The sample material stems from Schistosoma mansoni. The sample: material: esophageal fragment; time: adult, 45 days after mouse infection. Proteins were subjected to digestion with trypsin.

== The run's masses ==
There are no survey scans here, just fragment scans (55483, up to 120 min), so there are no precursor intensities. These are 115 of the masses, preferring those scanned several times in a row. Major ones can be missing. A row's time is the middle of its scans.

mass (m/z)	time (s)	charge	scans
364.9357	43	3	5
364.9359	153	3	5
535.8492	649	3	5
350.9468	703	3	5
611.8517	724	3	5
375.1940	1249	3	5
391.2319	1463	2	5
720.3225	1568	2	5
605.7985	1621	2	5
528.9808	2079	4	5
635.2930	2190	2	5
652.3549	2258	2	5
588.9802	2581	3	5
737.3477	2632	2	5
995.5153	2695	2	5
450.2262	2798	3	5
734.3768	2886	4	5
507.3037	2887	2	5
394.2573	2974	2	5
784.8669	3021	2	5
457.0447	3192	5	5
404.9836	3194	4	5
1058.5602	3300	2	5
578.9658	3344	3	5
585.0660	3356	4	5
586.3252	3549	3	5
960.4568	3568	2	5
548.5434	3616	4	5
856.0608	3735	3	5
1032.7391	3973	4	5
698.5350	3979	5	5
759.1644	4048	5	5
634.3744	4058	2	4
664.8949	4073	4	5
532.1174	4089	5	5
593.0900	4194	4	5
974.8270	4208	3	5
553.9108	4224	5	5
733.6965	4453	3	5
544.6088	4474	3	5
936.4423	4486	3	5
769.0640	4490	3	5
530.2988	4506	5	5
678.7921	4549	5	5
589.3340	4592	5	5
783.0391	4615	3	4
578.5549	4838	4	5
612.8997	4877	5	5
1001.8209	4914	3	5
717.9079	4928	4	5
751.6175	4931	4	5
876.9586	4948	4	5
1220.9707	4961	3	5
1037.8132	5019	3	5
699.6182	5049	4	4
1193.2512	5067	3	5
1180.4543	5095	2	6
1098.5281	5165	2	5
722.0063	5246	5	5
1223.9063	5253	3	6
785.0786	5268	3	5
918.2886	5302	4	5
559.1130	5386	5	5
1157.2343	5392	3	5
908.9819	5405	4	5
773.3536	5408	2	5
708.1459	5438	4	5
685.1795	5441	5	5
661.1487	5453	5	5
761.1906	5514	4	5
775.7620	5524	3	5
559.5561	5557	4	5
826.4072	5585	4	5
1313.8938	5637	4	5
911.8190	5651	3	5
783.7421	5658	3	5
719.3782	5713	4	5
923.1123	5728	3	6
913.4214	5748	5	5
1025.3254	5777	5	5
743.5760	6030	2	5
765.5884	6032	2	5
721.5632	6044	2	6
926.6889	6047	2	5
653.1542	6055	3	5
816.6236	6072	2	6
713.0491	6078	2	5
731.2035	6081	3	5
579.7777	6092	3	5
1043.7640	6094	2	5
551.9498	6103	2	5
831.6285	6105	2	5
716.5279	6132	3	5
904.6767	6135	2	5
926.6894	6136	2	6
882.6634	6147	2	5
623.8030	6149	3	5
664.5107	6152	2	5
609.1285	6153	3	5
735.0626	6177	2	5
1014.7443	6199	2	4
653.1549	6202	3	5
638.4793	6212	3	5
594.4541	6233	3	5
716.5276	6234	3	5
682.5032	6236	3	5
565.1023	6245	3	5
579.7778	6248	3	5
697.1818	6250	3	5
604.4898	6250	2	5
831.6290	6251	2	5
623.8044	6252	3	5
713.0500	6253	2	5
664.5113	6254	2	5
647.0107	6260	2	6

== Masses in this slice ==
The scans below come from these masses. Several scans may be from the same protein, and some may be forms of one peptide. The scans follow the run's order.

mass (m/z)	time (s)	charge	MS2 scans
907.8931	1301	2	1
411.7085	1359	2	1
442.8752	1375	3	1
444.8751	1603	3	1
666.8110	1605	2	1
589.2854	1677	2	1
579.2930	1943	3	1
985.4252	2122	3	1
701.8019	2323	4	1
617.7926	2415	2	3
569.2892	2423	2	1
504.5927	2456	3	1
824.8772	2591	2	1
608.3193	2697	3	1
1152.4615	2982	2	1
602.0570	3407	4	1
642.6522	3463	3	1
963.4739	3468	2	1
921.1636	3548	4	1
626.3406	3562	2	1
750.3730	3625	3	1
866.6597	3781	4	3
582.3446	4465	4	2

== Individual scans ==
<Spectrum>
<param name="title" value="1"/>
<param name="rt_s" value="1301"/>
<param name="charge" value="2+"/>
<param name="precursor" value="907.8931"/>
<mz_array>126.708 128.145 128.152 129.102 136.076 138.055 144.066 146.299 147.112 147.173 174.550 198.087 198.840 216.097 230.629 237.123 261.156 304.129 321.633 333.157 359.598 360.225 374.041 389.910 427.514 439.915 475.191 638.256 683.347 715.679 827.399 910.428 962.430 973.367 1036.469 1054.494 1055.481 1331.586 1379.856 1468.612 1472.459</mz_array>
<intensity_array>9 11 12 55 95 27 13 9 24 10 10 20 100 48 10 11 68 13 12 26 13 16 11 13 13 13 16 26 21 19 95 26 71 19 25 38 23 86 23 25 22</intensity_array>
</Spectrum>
What it could be: no confident match

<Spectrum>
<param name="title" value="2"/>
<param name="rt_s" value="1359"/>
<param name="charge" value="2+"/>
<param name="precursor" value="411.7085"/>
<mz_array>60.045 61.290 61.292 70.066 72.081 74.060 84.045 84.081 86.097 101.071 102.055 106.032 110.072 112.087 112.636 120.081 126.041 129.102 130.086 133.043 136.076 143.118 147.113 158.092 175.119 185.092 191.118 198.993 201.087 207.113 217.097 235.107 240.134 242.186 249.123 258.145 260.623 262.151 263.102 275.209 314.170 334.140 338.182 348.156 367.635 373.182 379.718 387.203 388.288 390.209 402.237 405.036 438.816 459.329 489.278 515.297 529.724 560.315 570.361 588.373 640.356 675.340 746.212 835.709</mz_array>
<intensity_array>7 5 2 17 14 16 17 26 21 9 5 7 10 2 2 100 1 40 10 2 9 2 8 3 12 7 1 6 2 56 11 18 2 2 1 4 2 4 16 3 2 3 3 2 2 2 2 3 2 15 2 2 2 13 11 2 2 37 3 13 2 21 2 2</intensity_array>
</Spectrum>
What it could be:
- FDAVQSR | 99%
What each peak is:
imm S: 60.045
imm V: 72.081
imm Q-NH3: 84.045
imm Q: 101.071
imm R-NH3: 112.087
imm F: 120.081
y1-NH3+: 158.092
y1+: 175.119
a2+: 235.107
y2+: 262.151
b2+: 263.102
b3+: 334.140
y3-NH3+: 373.182
y3+: 390.209
y4+: 489.278
y5+: 560.315
y6+: 675.340

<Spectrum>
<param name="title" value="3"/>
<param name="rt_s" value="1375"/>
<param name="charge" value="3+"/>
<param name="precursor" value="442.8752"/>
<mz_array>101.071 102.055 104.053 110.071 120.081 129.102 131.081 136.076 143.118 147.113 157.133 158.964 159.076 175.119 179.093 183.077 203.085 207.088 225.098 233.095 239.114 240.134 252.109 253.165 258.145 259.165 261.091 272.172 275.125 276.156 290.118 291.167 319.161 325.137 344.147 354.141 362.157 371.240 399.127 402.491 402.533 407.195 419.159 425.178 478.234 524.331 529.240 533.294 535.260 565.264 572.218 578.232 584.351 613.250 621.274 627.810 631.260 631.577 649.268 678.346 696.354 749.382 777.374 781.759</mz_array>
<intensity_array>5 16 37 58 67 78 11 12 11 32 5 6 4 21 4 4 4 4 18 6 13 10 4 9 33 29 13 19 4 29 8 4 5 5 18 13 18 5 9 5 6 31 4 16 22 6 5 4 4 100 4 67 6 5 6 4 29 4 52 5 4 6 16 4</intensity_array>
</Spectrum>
What it could be:
- SHHTDAISAMEK | 99%
What each peak is:
imm E: 102.055
imm M: 104.053
imm H: 110.071
y1-H2O+: 129.102
int. SA-CO: 131.081
y1+: 147.113
int. SA: 159.076
int. AM: 203.085
b2-H2O+: 207.088
b2+: 225.098
int. ME-CO: 233.095
int. HT: 239.114
y2-H2O+: 258.145
int. ME: 261.091
int. HH: 275.125
y2+: 276.156
int. SAM: 290.118
b6++: 325.137
b3-H2O+: 344.147
int. HTD: 354.141
b3+: 362.157
y3+: 407.195
int. SAME: 419.159
int. HTDA: 425.178
y4+: 478.234
y5+: 565.264
b5+: 578.232
a6+: 621.274
b6-H2O+: 631.260
b6+: 649.268
y6+: 678.346
y7+: 749.382

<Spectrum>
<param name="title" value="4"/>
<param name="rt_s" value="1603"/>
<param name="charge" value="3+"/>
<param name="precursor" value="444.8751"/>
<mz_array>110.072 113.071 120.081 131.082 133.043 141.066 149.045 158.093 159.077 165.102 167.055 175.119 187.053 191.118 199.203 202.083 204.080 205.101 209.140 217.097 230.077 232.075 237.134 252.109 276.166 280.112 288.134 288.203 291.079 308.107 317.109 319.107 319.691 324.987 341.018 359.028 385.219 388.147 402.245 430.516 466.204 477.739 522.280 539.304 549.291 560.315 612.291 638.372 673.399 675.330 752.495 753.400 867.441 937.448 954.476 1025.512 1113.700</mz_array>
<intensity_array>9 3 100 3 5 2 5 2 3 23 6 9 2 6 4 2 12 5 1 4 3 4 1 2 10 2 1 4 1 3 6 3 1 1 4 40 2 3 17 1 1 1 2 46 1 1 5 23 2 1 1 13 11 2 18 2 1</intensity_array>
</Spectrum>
What it could be:
- FC(+57.02)ASNDVHNIR | 99%
What each peak is:
imm H: 110.072
imm F: 120.081
int. AS-CO: 131.082
imm C(cam): 133.043
int. AS-H2O: 141.066
y1-NH3+: 158.093
int. AS: 159.077
y1+: 175.119
int. SN: 202.083
int. C(+57.02)A-CO: 204.080
int. VH-CO: 209.140
int. ND: 230.077
int. C(+57.02)A: 232.075
int. VH: 237.134
int. HN: 252.109
a2+: 280.112
y2+: 288.203
b2+: 308.107
int. SND: 317.109
int. C(+57.02)AS: 319.107
y5++: 319.691
y3-NH3+: 385.219
int. ASND: 388.147
y3+: 402.245
int. NDVH: 466.204
y8++: 477.739
y4-NH3+: 522.280
y4+: 539.304
y5+: 638.372
y6+: 753.400
y7+: 867.441
y8-NH3+: 937.448
y8+: 954.476
y9+: 1025.512

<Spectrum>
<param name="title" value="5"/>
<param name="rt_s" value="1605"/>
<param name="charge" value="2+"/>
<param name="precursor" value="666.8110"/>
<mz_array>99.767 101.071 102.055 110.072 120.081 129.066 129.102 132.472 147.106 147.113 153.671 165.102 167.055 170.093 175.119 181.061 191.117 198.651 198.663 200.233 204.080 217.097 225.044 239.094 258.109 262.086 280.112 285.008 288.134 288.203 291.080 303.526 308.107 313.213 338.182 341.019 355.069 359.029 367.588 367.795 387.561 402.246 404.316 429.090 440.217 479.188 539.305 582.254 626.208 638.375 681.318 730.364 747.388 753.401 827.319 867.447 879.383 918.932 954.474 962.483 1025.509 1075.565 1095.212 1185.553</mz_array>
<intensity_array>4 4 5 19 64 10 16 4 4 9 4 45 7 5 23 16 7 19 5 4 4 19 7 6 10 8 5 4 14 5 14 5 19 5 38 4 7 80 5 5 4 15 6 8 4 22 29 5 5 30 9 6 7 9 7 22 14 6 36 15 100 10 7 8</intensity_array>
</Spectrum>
Same neutral mass as scan 4, at another charge and at about the same time. Recurring here: scan 4's y2+, y3+, y4+, y5+, y6+, y7+, y8+ and y9+.
What it could be:
- FC(+57.02)ASNDVHNIR | 99%
What each peak is:
imm H: 110.072
imm F: 120.081
y1+: 175.119
a2+: 280.112
y2+: 288.203
b2+: 308.107
y3+: 402.246
y4+: 539.305
y5+: 638.375
y6+: 753.401
y7+: 867.447
y8+: 954.474
y9+: 1025.509
y10+: 1185.553

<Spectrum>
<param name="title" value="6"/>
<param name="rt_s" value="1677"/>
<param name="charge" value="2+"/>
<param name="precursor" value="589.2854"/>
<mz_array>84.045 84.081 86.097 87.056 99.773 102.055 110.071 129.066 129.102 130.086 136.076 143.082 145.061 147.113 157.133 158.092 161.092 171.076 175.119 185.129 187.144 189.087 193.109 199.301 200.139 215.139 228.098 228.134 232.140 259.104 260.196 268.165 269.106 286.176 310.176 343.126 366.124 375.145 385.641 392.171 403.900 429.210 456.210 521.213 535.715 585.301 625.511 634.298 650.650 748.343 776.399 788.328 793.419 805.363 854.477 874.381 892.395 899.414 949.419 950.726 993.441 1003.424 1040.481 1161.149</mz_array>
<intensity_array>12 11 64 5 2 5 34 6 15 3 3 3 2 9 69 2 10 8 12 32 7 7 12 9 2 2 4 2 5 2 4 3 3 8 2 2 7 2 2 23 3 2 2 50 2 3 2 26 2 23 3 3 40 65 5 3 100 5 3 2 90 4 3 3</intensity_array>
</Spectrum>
What it could be:
- ALTSGNIEC(+57.02)GR | 99%
What each peak is:
imm E-H2O: 84.045
imm L/I: 86.097
imm N: 87.056
imm E: 102.055
int. SG: 145.061
a2+: 157.133
y1-NH3+: 158.092
int. TS-CO: 161.092
int. TS-H2O: 171.076
y1+: 175.119
b2+: 185.129
int. LT-CO: 187.144
int. TS: 189.087
int. NI-CO: 200.139
int. LT: 215.139
int. NI: 228.134
y2+: 232.140
int. SGN: 259.104
b3-H2O+: 268.165
b3+: 286.176
y3-NH3+: 375.145
y3+: 392.171
y4+: 521.213
y5+: 634.298
y6+: 748.343
y7-NH3+: 788.328
y7+: 805.363
y8-H2O+: 874.381
y8+: 892.395
y9+: 993.441

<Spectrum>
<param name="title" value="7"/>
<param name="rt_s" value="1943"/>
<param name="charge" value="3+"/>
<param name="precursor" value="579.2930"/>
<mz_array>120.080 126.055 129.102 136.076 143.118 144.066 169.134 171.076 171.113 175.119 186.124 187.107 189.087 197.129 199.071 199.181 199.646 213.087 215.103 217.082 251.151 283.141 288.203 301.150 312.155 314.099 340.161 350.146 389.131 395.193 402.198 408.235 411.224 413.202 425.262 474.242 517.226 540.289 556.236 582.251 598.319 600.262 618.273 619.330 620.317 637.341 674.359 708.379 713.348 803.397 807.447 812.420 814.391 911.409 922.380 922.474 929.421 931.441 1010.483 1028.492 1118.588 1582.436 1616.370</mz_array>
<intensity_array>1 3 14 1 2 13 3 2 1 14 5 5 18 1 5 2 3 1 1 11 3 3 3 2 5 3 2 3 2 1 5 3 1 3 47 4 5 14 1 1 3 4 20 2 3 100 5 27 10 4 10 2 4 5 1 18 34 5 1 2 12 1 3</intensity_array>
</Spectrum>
What it could be:
- DTDGKTPVDVAPDHLR | 99%
What each peak is:
int. VA-CO: 143.118
int. PV-CO: 169.134
int. VA: 171.113
y1+: 175.119
int. GK: 186.124
int. VD-CO: 187.107
a2+: 189.087
int. PV: 197.129
b2-H2O+: 199.071
int. PD: 213.087
int. VD: 215.103
b2+: 217.082
int. HL: 251.151
y2+: 288.203
int. DGK: 301.150
int. PVD: 312.155
b3-H2O+: 314.099
int. PDH: 350.146
b4+: 389.131
int. TDGK: 402.198
y3-NH3+: 408.235
int. PVDV: 411.224
int. TPVD: 413.202
y3+: 425.262
b5+: 517.226
y4+: 540.289
b6-H2O+: 600.262
b6+: 618.273
y5-H2O+: 619.330
y5-NH3+: 620.317
y5+: 637.341
y6+: 708.379
y7+: 807.447
b8+: 814.391
b9-H2O+: 911.409
y8+: 922.474
b9+: 929.421
b10-H2O+: 1010.483
b10+: 1028.492
y10+: 1118.588

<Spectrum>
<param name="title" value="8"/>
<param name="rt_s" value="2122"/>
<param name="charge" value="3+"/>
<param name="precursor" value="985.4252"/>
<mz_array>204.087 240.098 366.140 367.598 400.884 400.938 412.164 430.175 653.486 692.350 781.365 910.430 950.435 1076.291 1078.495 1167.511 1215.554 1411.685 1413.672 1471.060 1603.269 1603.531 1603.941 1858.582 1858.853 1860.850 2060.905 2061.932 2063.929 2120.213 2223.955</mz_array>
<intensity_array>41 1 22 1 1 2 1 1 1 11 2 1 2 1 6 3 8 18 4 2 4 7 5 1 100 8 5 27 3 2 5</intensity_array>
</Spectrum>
What it could be:
- MN(+1095.40)TTPVHQEEPSFWR | 90%
What each peak is:
HexNAc oxonium: 204.087
HexHexNAc oxonium: 366.140
b4-H2O+: 430.175
y5+: 692.350
b7+: 781.365
y7+: 950.435
y8+: 1078.495
b10+: 1167.511
y9+: 1215.554
y11+: 1411.685
Y0+: 1858.853
Y1+: 2061.932

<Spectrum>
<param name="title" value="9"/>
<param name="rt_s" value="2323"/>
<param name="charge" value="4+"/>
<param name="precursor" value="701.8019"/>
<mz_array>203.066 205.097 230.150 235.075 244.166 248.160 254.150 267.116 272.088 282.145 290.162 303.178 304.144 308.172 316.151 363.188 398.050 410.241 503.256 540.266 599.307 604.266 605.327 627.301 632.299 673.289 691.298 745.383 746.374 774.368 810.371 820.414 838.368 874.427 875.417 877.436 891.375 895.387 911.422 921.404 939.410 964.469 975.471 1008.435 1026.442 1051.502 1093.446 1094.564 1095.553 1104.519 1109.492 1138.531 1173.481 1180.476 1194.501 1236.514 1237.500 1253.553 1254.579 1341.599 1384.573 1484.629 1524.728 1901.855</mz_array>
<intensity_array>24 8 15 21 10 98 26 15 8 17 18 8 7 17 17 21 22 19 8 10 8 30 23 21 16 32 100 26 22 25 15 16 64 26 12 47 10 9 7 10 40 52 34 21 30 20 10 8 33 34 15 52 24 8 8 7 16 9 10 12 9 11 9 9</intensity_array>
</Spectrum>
What it could be:
- RM(+15.99)WNSFTSM(+15.99)FGSSDSSSGTNNKDTK | 99%
What each peak is:
int. SD: 203.066
int. FG: 205.097
y2-H2O+: 230.150
int. SM(+15.99): 235.075
y2+: 248.160
b2+: 304.144
y3+: 363.188
b4-CH4SO+: 540.266
b4+: 604.266
y5+: 605.327
b5-CH4SO+: 627.301
b5-H2O+: 673.289
b5+: 691.298
b6-CH4SO+: 774.368
a6+: 810.371
y7+: 820.414
b6+: 838.368
b7-CH4SO+: 875.417
y8+: 877.436
a7+: 911.422
b7-H2O+: 921.404
b7+: 939.410
y9+: 964.469
b8-H2O+: 1008.435
b8+: 1026.442
y10+: 1051.502
y11+: 1138.531
b9+: 1173.481
y12+: 1253.553
y15+: 1484.629

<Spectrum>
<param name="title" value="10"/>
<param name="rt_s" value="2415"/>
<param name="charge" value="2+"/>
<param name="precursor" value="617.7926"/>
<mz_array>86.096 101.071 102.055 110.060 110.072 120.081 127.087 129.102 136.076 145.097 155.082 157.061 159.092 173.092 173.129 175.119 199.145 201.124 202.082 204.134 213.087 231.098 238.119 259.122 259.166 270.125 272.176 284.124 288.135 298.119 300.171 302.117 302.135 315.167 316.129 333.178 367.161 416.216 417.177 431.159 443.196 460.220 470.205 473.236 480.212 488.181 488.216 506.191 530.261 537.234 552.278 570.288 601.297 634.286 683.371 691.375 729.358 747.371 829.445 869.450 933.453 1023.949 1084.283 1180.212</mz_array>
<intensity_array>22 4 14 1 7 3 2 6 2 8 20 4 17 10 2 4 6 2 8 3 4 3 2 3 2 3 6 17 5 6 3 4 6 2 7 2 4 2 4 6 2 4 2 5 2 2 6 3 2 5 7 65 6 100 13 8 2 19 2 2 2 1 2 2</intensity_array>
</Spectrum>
What it could be:
- ATEWLPGM(+15.99)EGK | 99%
What each peak is:
imm L/I: 86.096
imm E: 102.055
y1-H2O+: 129.102
a2+: 145.097
b2-H2O+: 155.082
imm W: 159.092
b2+: 173.092
y2+: 204.134
int. TE-H2O: 213.087
int. TE: 231.098
int. WL-CO: 272.176
b3-H2O+: 284.124
int. EW-CO: 288.135
int. EW-H2O: 298.119
int. WL: 300.171
int. PGM(+15.99): 302.117
b3+: 302.135
y3-H2O+: 315.167
int. EW: 316.129
y3+: 333.178
y4-CH4SO+: 416.216
int. TEW: 417.177
int. PGM(+15.99)E: 431.159
a4+: 460.220
b4-H2O+: 470.205
y5-CH4SO+: 473.236
y4+: 480.212
int. PGM(+15.99)EG: 488.181
b4+: 488.216
int. TEWL: 530.261
y5+: 537.234
y6-CH4SO+: 570.288
b5+: 601.297
y6+: 634.286
y7-CH4SO+: 683.371
y7-H2O+: 729.358
y7+: 747.371
y8-CH4SO+: 869.450
y8+: 933.453

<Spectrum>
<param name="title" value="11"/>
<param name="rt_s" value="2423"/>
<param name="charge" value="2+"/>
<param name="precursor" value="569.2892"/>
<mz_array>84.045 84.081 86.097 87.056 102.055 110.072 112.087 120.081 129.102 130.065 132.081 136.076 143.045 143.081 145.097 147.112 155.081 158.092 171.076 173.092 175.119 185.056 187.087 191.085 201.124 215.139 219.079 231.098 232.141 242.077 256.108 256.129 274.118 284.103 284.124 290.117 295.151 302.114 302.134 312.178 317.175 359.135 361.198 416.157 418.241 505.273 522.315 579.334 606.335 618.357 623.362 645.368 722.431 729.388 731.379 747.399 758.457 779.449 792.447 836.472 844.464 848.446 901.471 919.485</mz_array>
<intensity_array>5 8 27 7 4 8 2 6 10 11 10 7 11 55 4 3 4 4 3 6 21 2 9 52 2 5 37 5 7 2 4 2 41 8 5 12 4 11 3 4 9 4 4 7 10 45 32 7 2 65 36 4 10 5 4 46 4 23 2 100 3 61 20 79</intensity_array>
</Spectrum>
What it could be:
- DWGGVTPLHR | 90%
What each peak is:
imm L/I: 86.097
imm H: 110.072
imm R-NH3: 112.087
y1-NH3+: 158.092
y1+: 175.119
a2+: 274.118
b2-H2O+: 284.103
y2-NH3+: 295.151
b2+: 302.114
y2+: 312.178
b3+: 359.135
b4+: 416.157
y4+: 522.315
y5-NH3+: 606.335
y5+: 623.362
y6+: 722.431
y7+: 779.449
y8+: 836.472
Looks chimeric with: SMATELSSVGR/2 at m/z 569.28, with b2+ 219.079, y2+ 232.141, b3+ 290.117, y4+ 418.241, y5+ 505.273, y6+ 618.357, y7+ 747.399, y8+ 848.446, y9+ 919.485

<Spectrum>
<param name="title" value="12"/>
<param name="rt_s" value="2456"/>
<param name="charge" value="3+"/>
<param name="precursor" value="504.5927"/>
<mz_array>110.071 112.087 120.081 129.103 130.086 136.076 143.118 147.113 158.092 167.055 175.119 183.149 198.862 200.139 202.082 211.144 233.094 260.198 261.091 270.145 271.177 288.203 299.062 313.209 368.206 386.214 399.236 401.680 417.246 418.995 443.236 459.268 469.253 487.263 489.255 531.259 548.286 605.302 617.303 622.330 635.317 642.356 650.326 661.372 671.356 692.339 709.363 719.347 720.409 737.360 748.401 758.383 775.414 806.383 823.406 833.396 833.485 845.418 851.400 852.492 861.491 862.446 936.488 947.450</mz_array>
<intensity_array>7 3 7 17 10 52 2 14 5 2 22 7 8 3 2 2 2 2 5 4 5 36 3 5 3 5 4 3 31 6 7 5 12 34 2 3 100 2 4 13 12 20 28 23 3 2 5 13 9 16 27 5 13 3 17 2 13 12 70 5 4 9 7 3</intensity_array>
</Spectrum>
What it could be:
- RQTTYSNIMELR | 99%
What each peak is:
imm R-NH3: 112.087
imm Y: 136.076
y1-NH3+: 158.092
y1+: 175.119
int. SN: 202.082
int. ME-CO: 233.094
int. ME: 261.091
y2-NH3+: 271.177
y2+: 288.203
b3-H2O+: 368.206
b3+: 386.214
y3-H2O+: 399.236
y3+: 417.246
a4+: 459.268
b4-H2O+: 469.253
b4+: 487.263
y4-NH3+: 531.259
y4+: 548.286
y10-H2O++: 605.302
a5+: 622.330
b5+: 650.326
y5+: 661.372
a6+: 709.363
b6-H2O+: 719.347
b6+: 737.360
y6-NH3+: 758.383
y6+: 775.414
a7+: 823.406
b7-H2O+: 833.396
y7-NH3+: 845.418
b7+: 851.400
y7+: 862.446
b8-NH3+: 947.450

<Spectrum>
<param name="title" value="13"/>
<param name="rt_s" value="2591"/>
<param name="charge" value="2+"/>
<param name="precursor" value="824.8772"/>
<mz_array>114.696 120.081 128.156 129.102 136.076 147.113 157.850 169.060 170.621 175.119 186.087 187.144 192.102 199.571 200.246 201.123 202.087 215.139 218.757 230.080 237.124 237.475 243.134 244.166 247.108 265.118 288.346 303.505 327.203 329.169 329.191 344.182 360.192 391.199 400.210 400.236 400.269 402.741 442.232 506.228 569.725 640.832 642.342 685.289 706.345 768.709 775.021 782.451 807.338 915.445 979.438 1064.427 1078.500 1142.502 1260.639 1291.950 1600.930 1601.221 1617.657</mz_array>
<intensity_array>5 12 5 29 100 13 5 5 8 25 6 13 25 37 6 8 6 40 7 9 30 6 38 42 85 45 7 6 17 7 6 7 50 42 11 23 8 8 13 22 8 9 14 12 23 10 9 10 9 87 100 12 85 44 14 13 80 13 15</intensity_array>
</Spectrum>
What it could be:
- YTLEYGTDTVDM(+15.99)PK | 99%
What each peak is:
y1-H2O+: 129.102
imm Y: 136.076
y1+: 147.113
int. TL-CO: 187.144
int. TV: 201.123
int. TL: 215.139
a2+: 237.124
int. LE: 243.134
y2+: 244.166
b2-H2O+: 247.108
b2+: 265.118
y3-CH4SO+: 327.203
int. TLE: 344.182
b3-H2O+: 360.192
y3+: 391.199
y4-CH4SO+: 442.232
y4+: 506.228
y6-CH4SO+: 642.342
y6+: 706.345
y9-CH4SO+: 915.445
y9+: 979.438
y10-CH4SO+: 1078.500
y10+: 1142.502

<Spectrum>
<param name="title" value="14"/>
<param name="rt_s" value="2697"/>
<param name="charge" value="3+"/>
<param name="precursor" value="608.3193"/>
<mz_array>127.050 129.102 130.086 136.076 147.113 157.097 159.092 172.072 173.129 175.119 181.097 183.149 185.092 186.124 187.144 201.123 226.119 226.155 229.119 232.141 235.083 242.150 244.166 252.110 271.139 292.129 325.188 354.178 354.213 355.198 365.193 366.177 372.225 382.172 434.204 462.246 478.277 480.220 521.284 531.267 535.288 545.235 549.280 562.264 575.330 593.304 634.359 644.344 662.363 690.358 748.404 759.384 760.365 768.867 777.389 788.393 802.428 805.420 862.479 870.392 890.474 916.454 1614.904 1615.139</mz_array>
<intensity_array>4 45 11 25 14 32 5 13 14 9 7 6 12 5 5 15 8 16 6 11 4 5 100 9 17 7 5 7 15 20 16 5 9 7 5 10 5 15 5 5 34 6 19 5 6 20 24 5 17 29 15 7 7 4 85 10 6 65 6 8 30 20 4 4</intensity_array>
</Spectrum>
What it could be:
- SPLNHIDLQGNVYQPK | 99%
What each peak is:
y1-H2O+: 129.102
y1-NH3+: 130.086
imm Y: 136.076
y1+: 147.113
a2+: 157.097
int. GN: 172.072
b2+: 185.092
int. ID-CO: 201.123
int. QP: 226.119
y2-H2O+: 226.155
int. ID: 229.119
int. LQ: 242.150
y2+: 244.166
int. NH: 252.110
int. GNV: 271.139
int. YQ: 292.129
int. PLN: 325.188
y3-H2O+: 354.213
y3-NH3+: 355.198
int. LNH: 365.193
int. HID: 366.177
y3+: 372.225
int. GNVY: 434.204
int. PLNH: 462.246
int. LNHI: 478.277
int. NHID: 480.220
a5+: 521.284
b5-H2O+: 531.267
y4+: 535.288
b5+: 549.280
int. PLNHI: 575.330
y5+: 634.359
b6+: 662.363
int. PLNHID: 690.358
y6+: 748.404
b7-H2O+: 759.384
b7-NH3+: 760.365
b7+: 777.389
y7-NH3+: 788.393
y7+: 805.420
a8+: 862.479
b8+: 890.474
y8-NH3+: 916.454

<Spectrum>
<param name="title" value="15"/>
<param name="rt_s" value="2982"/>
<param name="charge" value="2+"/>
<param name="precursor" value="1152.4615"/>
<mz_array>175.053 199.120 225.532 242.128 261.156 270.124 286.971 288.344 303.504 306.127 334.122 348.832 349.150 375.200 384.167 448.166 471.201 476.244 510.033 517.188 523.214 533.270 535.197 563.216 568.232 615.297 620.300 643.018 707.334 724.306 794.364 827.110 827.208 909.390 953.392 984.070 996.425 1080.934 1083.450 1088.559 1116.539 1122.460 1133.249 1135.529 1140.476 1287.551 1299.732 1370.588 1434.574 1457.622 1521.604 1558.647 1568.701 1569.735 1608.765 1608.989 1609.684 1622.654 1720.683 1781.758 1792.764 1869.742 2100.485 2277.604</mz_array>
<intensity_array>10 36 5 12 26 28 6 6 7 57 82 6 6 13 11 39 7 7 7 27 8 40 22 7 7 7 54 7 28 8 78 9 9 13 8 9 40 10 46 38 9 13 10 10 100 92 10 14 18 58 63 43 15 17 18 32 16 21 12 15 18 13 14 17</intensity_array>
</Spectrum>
What it could be:
- M(+15.99)WNSFTSM(+15.99)FGSSDSSSGTNNK | 99%
What each peak is:
y2+: 261.156
b2-CH4SO+: 270.124
a2+: 306.127
b2+: 334.122
int. NSF: 349.150
y3+: 375.200
b3-CH4SO+: 384.167
b3+: 448.166
b4-CH4SO+: 471.201
y4+: 476.244
b4-H2O+: 517.188
y5+: 533.270
b4+: 535.197
y6+: 620.300
y7+: 707.334
y8+: 794.364
y9+: 909.390
y10+: 996.425
y11+: 1083.450
y12-H2O+: 1122.460
y12+: 1140.476
y13+: 1287.551
y14-CH4SO+: 1370.588
y14+: 1434.574
y15-CH4SO+: 1457.622
y15+: 1521.604
y16+: 1622.654
y18-CH4SO+: 1792.764

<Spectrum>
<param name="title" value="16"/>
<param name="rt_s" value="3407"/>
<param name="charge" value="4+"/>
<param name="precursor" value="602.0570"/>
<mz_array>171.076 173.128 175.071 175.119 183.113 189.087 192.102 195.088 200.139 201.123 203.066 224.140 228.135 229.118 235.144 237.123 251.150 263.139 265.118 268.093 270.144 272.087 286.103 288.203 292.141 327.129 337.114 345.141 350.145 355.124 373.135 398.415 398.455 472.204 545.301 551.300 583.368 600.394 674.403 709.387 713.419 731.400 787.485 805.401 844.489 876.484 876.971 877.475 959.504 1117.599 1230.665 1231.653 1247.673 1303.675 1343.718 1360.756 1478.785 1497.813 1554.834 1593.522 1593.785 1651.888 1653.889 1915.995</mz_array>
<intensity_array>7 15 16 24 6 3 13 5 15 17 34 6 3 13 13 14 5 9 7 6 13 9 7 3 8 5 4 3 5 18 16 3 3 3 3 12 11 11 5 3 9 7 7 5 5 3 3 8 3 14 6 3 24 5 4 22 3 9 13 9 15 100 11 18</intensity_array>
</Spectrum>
What it could be:
- SDSTVYTPGHLC(+57.02)C(+57.02)TLIGIVRR | 99%
What each peak is:
int. ST-H2O: 171.076
int. TV-CO: 173.128
a2+: 175.071
y1+: 175.119
int. TV-H2O: 183.113
int. ST: 189.087
int. GH: 195.088
int. TV: 201.123
b2+: 203.066
int. VY-CO: 235.144
int. YT-CO: 237.123
int. HL: 251.150
int. VY: 263.139
int. YT: 265.118
b3-H2O+: 272.087
int. PGH: 292.141
b4-H2O+: 373.135
b5-H2O+: 472.204
y14+++: 551.300
y5-NH3+: 583.368
y5+: 600.394
y15++: 876.971
y10+: 1247.673
y11-NH3+: 1343.718
y11+: 1360.756
y12+: 1497.813
y13+: 1554.834
y14+: 1651.888
y16+: 1915.995

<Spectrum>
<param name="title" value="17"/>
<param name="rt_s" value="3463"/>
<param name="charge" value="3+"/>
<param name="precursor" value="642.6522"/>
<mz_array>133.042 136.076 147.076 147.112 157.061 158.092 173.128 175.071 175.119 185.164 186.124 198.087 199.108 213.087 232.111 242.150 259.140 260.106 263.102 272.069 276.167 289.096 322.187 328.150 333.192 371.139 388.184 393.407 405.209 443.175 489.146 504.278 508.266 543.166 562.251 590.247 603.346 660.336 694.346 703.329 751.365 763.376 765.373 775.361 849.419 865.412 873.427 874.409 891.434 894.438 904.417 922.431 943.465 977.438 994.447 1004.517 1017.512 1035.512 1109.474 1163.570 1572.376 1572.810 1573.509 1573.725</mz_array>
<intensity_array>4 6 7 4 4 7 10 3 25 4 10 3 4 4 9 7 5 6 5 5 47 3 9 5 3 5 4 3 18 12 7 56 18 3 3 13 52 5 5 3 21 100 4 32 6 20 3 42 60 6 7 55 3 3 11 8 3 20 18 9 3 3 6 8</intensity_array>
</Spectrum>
What it could be:
- FGKPTEDFLQC(+57.02)VVETR | 99%
What each peak is:
imm C(cam): 133.042
y1-NH3+: 158.092
y1+: 175.119
int. GK: 186.124
int. PT: 199.108
int. C(+57.02)V-CO: 232.111
int. LQ: 242.150
y2-NH3+: 259.140
int. C(+57.02)V: 260.106
int. DF: 263.102
y2+: 276.167
int. QC(+57.02): 289.096
int. PTE: 328.150
b3+: 333.192
b7++: 388.184
y3+: 405.209
int. PTED: 443.175
y4+: 504.278
int. PTEDF: 590.247
y5+: 603.346
b6+: 660.336
b12-NH3++: 703.329
y6+: 763.376
b7+: 775.361
y7-H2O+: 873.427
y7-NH3+: 874.409
y7+: 891.434
a8+: 894.438
b8-H2O+: 904.417
b8+: 922.431
y8+: 1004.517
b9-H2O+: 1017.512
b9+: 1035.512
b10+: 1163.570

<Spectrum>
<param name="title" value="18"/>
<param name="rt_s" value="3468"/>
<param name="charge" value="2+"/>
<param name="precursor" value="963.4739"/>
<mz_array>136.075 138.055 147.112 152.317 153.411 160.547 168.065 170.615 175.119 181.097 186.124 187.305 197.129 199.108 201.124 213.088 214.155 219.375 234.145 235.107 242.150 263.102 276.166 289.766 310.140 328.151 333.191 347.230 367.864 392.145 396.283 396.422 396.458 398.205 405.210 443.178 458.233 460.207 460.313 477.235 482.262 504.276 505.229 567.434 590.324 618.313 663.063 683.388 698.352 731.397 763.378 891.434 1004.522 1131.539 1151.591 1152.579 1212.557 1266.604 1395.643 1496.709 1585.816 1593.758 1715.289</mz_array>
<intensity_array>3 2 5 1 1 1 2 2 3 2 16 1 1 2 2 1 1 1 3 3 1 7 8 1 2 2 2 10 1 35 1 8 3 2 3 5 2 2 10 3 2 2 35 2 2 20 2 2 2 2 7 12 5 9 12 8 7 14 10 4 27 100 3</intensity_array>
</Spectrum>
Same neutral mass as scan 17, in a different charge state and at about the same time. The peaks in common include that scan's b3+, y1+, y2+, y3+, y4+, y6+, y7+ and y8+.
What it could be:
- FGKPTEDFLQC(+57.02)VVETR | 99%
What each peak is:
y1+: 175.119
int. PT-H2O: 181.097
int. GK: 186.124
int. PT: 199.108
int. LQ-CO: 214.155
int. DF-CO: 235.107
int. LQ: 242.150
int. DF: 263.102
y2+: 276.166
int. PTE-H2O: 310.140
int. PTE: 328.151
b3+: 333.191
int. EDF: 392.145
y3+: 405.210
int. PTED: 443.178
y4+: 504.276
int. EDFL: 505.229
y6+: 763.378
y7+: 891.434
y8+: 1004.522
y9+: 1151.591
y10+: 1266.604
y11+: 1395.643
y12+: 1496.709
y13+: 1593.758

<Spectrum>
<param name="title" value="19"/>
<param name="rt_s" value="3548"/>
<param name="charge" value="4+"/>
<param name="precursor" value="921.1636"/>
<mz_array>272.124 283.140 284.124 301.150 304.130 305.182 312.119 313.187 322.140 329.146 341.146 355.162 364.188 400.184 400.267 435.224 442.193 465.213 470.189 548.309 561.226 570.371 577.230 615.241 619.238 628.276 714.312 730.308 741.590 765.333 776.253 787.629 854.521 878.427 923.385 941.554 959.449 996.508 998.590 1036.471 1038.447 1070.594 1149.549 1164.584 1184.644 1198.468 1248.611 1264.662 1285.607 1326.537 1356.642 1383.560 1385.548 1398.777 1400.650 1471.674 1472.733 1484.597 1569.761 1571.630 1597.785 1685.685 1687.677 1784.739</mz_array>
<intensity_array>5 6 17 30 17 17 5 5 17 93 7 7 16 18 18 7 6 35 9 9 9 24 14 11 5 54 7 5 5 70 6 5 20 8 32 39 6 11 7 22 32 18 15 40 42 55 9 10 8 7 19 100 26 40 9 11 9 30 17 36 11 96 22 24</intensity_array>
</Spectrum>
What it could be:
- DNVASYLIEQEHADVNVVNSTGQC(+57.02)C(+57.02)LHYC(+57.02)ASK | 90%
What each peak is:
a3+: 301.150
int. ASY-H2O: 304.130
y3+: 305.182
b3-NH3+: 312.119
int. VNV: 313.187
int. ASY: 322.140
b3+: 329.146
int. SYL: 364.188
b4+: 400.184
int. ASYL: 435.224
y4+: 465.213
b5-NH3+: 470.189
y5+: 628.276
y6+: 765.333
y7+: 878.427
y8+: 1038.447
y9+: 1198.468
y10+: 1326.537
y11+: 1383.560
y12+: 1484.597
y13+: 1571.630
y14+: 1685.685
y15+: 1784.739
Looks chimeric with: MTDDGVLMLEAPVKVDQNQSLTLNESGQVAVRPK/4 at m/z 921.48, with y3+ 400.267, y5+ 570.371, b6+ 619.238, y8+ 854.521, y9+ 941.554, y10+ 1070.594, y11+ 1184.644, y13+ 1398.777

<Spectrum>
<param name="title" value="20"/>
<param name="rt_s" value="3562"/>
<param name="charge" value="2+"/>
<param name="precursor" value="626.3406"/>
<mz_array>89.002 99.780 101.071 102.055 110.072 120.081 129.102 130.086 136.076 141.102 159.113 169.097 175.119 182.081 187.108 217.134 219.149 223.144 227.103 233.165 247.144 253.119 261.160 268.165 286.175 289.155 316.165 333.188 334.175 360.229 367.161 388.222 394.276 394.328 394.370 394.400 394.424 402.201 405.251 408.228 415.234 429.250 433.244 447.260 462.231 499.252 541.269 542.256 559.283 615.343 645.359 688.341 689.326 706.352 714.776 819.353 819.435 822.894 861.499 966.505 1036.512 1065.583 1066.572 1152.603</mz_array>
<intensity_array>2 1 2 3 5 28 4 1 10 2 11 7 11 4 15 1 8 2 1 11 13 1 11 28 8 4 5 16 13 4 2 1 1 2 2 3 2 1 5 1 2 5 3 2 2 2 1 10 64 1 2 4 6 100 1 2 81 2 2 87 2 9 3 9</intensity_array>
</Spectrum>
What it could be:
- VSVFIFPEGTR | 99%
What each peak is:
imm E: 102.055
imm F: 120.081
a2+: 159.113
b2-H2O+: 169.097
y1+: 175.119
b2+: 187.108
int. VF-CO: 219.149
int. PE: 227.103
int. FI-CO: 233.165
int. VF: 247.144
int. FI: 261.160
b3-H2O+: 268.165
b3+: 286.175
y3-NH3+: 316.165
y3+: 333.188
int. SVF: 334.175
int. VFI: 360.229
a4+: 405.251
int. FIF: 408.228
b4-H2O+: 415.234
b4+: 433.244
int. SVFI: 447.260
y4+: 462.231
y5-H2O+: 541.269
y5-NH3+: 542.256
y5+: 559.283
y6-H2O+: 688.341
y6-NH3+: 689.326
y6+: 706.352
y7+: 819.435
y8+: 966.505
y9+: 1065.583
y10+: 1152.603

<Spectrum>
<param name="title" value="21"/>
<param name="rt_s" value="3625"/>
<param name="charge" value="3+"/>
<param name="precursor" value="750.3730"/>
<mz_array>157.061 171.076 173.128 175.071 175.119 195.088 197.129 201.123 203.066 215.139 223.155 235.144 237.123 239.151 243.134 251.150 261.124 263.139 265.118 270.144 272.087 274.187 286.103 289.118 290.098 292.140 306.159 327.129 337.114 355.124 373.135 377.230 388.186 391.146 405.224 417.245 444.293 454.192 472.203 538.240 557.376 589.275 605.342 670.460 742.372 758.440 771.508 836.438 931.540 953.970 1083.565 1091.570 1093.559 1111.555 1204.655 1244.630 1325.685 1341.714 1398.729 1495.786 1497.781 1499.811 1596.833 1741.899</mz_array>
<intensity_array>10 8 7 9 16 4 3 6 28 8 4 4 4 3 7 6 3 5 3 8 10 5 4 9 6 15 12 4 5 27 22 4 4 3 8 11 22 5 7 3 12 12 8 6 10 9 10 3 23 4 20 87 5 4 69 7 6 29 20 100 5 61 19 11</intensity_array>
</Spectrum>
Against scan 16, this peptide measures about 156.10 Da lighter. Recurring here: that scan's b2+ and y1+. Moved by the same mass: scan 16's y5+ to 444.293 (y4+ here), y10+ to 1091.570 (y9+ here), y11+ to 1204.655 (y10+ here), y12+ to 1341.714 (y11+ here), y13+ to 1398.729 (y12+ here).
What it could be:
- SDSTVYTPGHLC(+57.02)C(+57.02)TLIGIVR | 99%
What each peak is:
int. TV-CO: 173.128
a2+: 175.071
y1+: 175.119
int. GH: 195.088
int. TL-H2O: 197.129
int. TV: 201.123
b2+: 203.066
int. TL: 215.139
int. HL-CO: 223.155
int. VY-CO: 235.144
int. YT-CO: 237.123
int. HL: 251.150
int. VY: 263.139
int. YT: 265.118
b3-H2O+: 272.087
y2+: 274.187
b3+: 290.098
int. PGH: 292.140
b4-H2O+: 373.135
b4+: 391.146
int. PGHL: 405.224
y4+: 444.293
b5-H2O+: 472.203
y5+: 557.376
y6+: 670.460
y7+: 771.508
y8+: 931.540
y9+: 1091.570
y10+: 1204.655
y11+: 1341.714
y12+: 1398.729
y13+: 1495.786
y14+: 1596.833
y15-H2O+: 1741.899
Looks chimeric with: VRELEDLLDLER/2 at m/z 750.41, with y3+ 417.245, b6+ 742.372, y6+ 758.440, b9+ 1083.565, y10+ 1244.630, b11+ 1325.685

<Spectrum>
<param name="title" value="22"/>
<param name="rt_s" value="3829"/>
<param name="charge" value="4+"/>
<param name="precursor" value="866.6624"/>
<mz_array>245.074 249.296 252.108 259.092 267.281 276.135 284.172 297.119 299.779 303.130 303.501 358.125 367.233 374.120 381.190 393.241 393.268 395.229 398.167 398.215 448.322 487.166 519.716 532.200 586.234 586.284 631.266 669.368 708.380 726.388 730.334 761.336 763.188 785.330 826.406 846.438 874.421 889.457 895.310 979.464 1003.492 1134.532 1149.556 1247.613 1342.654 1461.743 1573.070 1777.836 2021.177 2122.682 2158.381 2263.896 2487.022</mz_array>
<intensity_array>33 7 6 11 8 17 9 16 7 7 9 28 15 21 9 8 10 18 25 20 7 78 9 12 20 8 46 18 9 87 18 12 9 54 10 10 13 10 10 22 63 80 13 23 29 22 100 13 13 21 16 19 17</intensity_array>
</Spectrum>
What it could be:
- QGQTPLHYAC(+57.02)EEGNFQAATLLMNYGASINHK | 90%
What each peak is:
y2+: 284.172
b3-NH3+: 297.119
y3-NH3+: 381.190
b4-NH3+: 398.167
y3+: 398.215
int. HYAC(+57.02): 532.200
y6+: 669.368
y7-H2O+: 708.380
y7+: 726.388
y8+: 889.457
b9-NH3+: 979.464
y9+: 1003.492
y10+: 1134.532
y11+: 1247.613
y13+: 1461.743

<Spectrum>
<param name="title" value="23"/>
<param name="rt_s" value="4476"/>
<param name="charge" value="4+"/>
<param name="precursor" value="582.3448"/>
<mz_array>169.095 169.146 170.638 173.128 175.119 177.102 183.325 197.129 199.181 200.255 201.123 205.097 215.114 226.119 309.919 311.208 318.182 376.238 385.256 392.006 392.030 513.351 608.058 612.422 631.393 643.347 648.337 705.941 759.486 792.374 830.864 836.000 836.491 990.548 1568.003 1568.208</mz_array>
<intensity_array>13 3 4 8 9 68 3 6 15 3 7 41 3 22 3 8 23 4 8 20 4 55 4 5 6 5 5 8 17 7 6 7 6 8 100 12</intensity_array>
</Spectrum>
What it could be:
- GFLLGPALALRLNC(+57.02)AFVPIRK | 90%
What each peak is:
a2+: 177.102
int. VP: 197.129
b2+: 205.097
int. GPA: 226.119
b3+: 318.182
y4+: 513.351
y5+: 612.422
y6+: 759.486
y14++: 836.000
y8+: 990.548

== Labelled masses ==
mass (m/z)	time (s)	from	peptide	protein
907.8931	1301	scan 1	unknown	-
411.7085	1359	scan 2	FDAVQSR	Charged multivesicular body protein 1a (A0A3Q0KG83)
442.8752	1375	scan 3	SHHTDAISAMEK	1-acylglycerol-3-phosphate O-acyltransferase (A0A3Q0KB97)
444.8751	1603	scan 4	FC(+57.02)ASNDVHNIR	Annexin, putative (A0A5K4F7B6)
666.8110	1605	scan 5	FC(+57.02)ASNDVHNIR	Annexin, putative (A0A5K4F7B6)
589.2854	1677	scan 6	ALTSGNIEC(+57.02)GR	Charged multivesicular body protein 1a (A0A3Q0KG83)
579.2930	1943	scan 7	DTDGKTPVDVAPDHLR	26S proteasome subunit P28-related (G4VKD5)
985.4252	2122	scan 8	MN(+1095.40)TTPVHQEEPSFWR	MEG-8 family (G4VLP3)
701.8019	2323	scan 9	RM(+15.99)WNSFTSM(+15.99)FGSSDSSSGTNNKDTK	MEG-8 family (G4VLP3)
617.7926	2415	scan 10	ATEWLPGM(+15.99)EGK	ATP-dependent 6-phosphofructokinase (G4VKA6)
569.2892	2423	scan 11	DWGGVTPLHR	26S proteasome subunit P28-related (G4VKD5)
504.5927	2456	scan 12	RQTTYSNIMELR	ATP-dependent 6-phosphofructokinase (G4VKA6)
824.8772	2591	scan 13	YTLEYGTDTVDM(+15.99)PK	Adenine phosphoribosyltransferase (G4VQJ4)
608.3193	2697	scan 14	SPLNHIDLQGNVYQPK	Annexin, putative (A0A5K4F7B6)
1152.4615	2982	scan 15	M(+15.99)WNSFTSM(+15.99)FGSSDSSSGTNNK	MEG-8 family (G4VLP3)
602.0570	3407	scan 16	SDSTVYTPGHLC(+57.02)C(+57.02)TLIGIVRR	ATP-dependent 6-phosphofructokinase (G4VKA6)
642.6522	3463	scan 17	FGKPTEDFLQC(+57.02)VVETR	Annexin, putative (A0A5K4F7B6)
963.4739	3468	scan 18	FGKPTEDFLQC(+57.02)VVETR	Annexin, putative (A0A5K4F7B6)
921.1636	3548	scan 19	DNVASYLIEQEHADVNVVNSTGQC(+57.02)C(+57.02)LHYC(+57.02)ASK	26S proteasome subunit P28-related (G4VKD5)
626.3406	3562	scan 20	VSVFIFPEGTR	1-acylglycerol-3-phosphate O-acyltransferase (A0A3Q0KB97)
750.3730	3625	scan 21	SDSTVYTPGHLC(+57.02)C(+57.02)TLIGIVR	ATP-dependent 6-phosphofructokinase (G4VKA6)
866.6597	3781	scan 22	QGQTPLHYAC(+57.02)EEGNFQAATLLMNYGASINHK	26S proteasome subunit P28-related (G4VKD5)
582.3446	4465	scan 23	GFLLGPALALRLNC(+57.02)AFVPIRK	Adenine phosphoribosyltransferase (G4VQJ4)

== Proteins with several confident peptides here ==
- Scans 2 and 6: 2 peptides of Charged multivesicular body protein 1a (A0A3Q0KG83). These scans cover residues 44-54 and 77-83 of its 212 residues.
- Scans 3 and 20: 2 peptides of 1-acylglycerol-3-phosphate O-acyltransferase (A0A3Q0KB97). These scans cover residues 142-153 and 163-173 of its 265 residues.
- Scans 4, 5, 14, 17 and 18: 3 peptides of Annexin, putative (A0A5K4F7B6). These scans cover residues 144-159, 166-176 and 291-306 of its 481 residues.
- Scans 7, 11, 19 and 22: 4 peptides of 26S proteasome subunit P28-related (G4VKD5). These scans cover residues 81-112, 132-141 and 184-230 of its 240 residues.
- Scans 8, 9 and 15: 3 peptides of MEG-8 family (G4VLP3). These scans cover residues 38-77 of its 140 residues.
- Scans 10, 12, 16 and 21: 4 peptides of ATP-dependent 6-phosphofructokinase (G4VKA6). These scans cover residues 10-20 and 718-749 of its 793 residues.
- Scans 13 and 23: 2 peptides of Adenine phosphoribosyltransferase (G4VQJ4). These scans cover residues 73-93 and 106-119 of its 186 residues.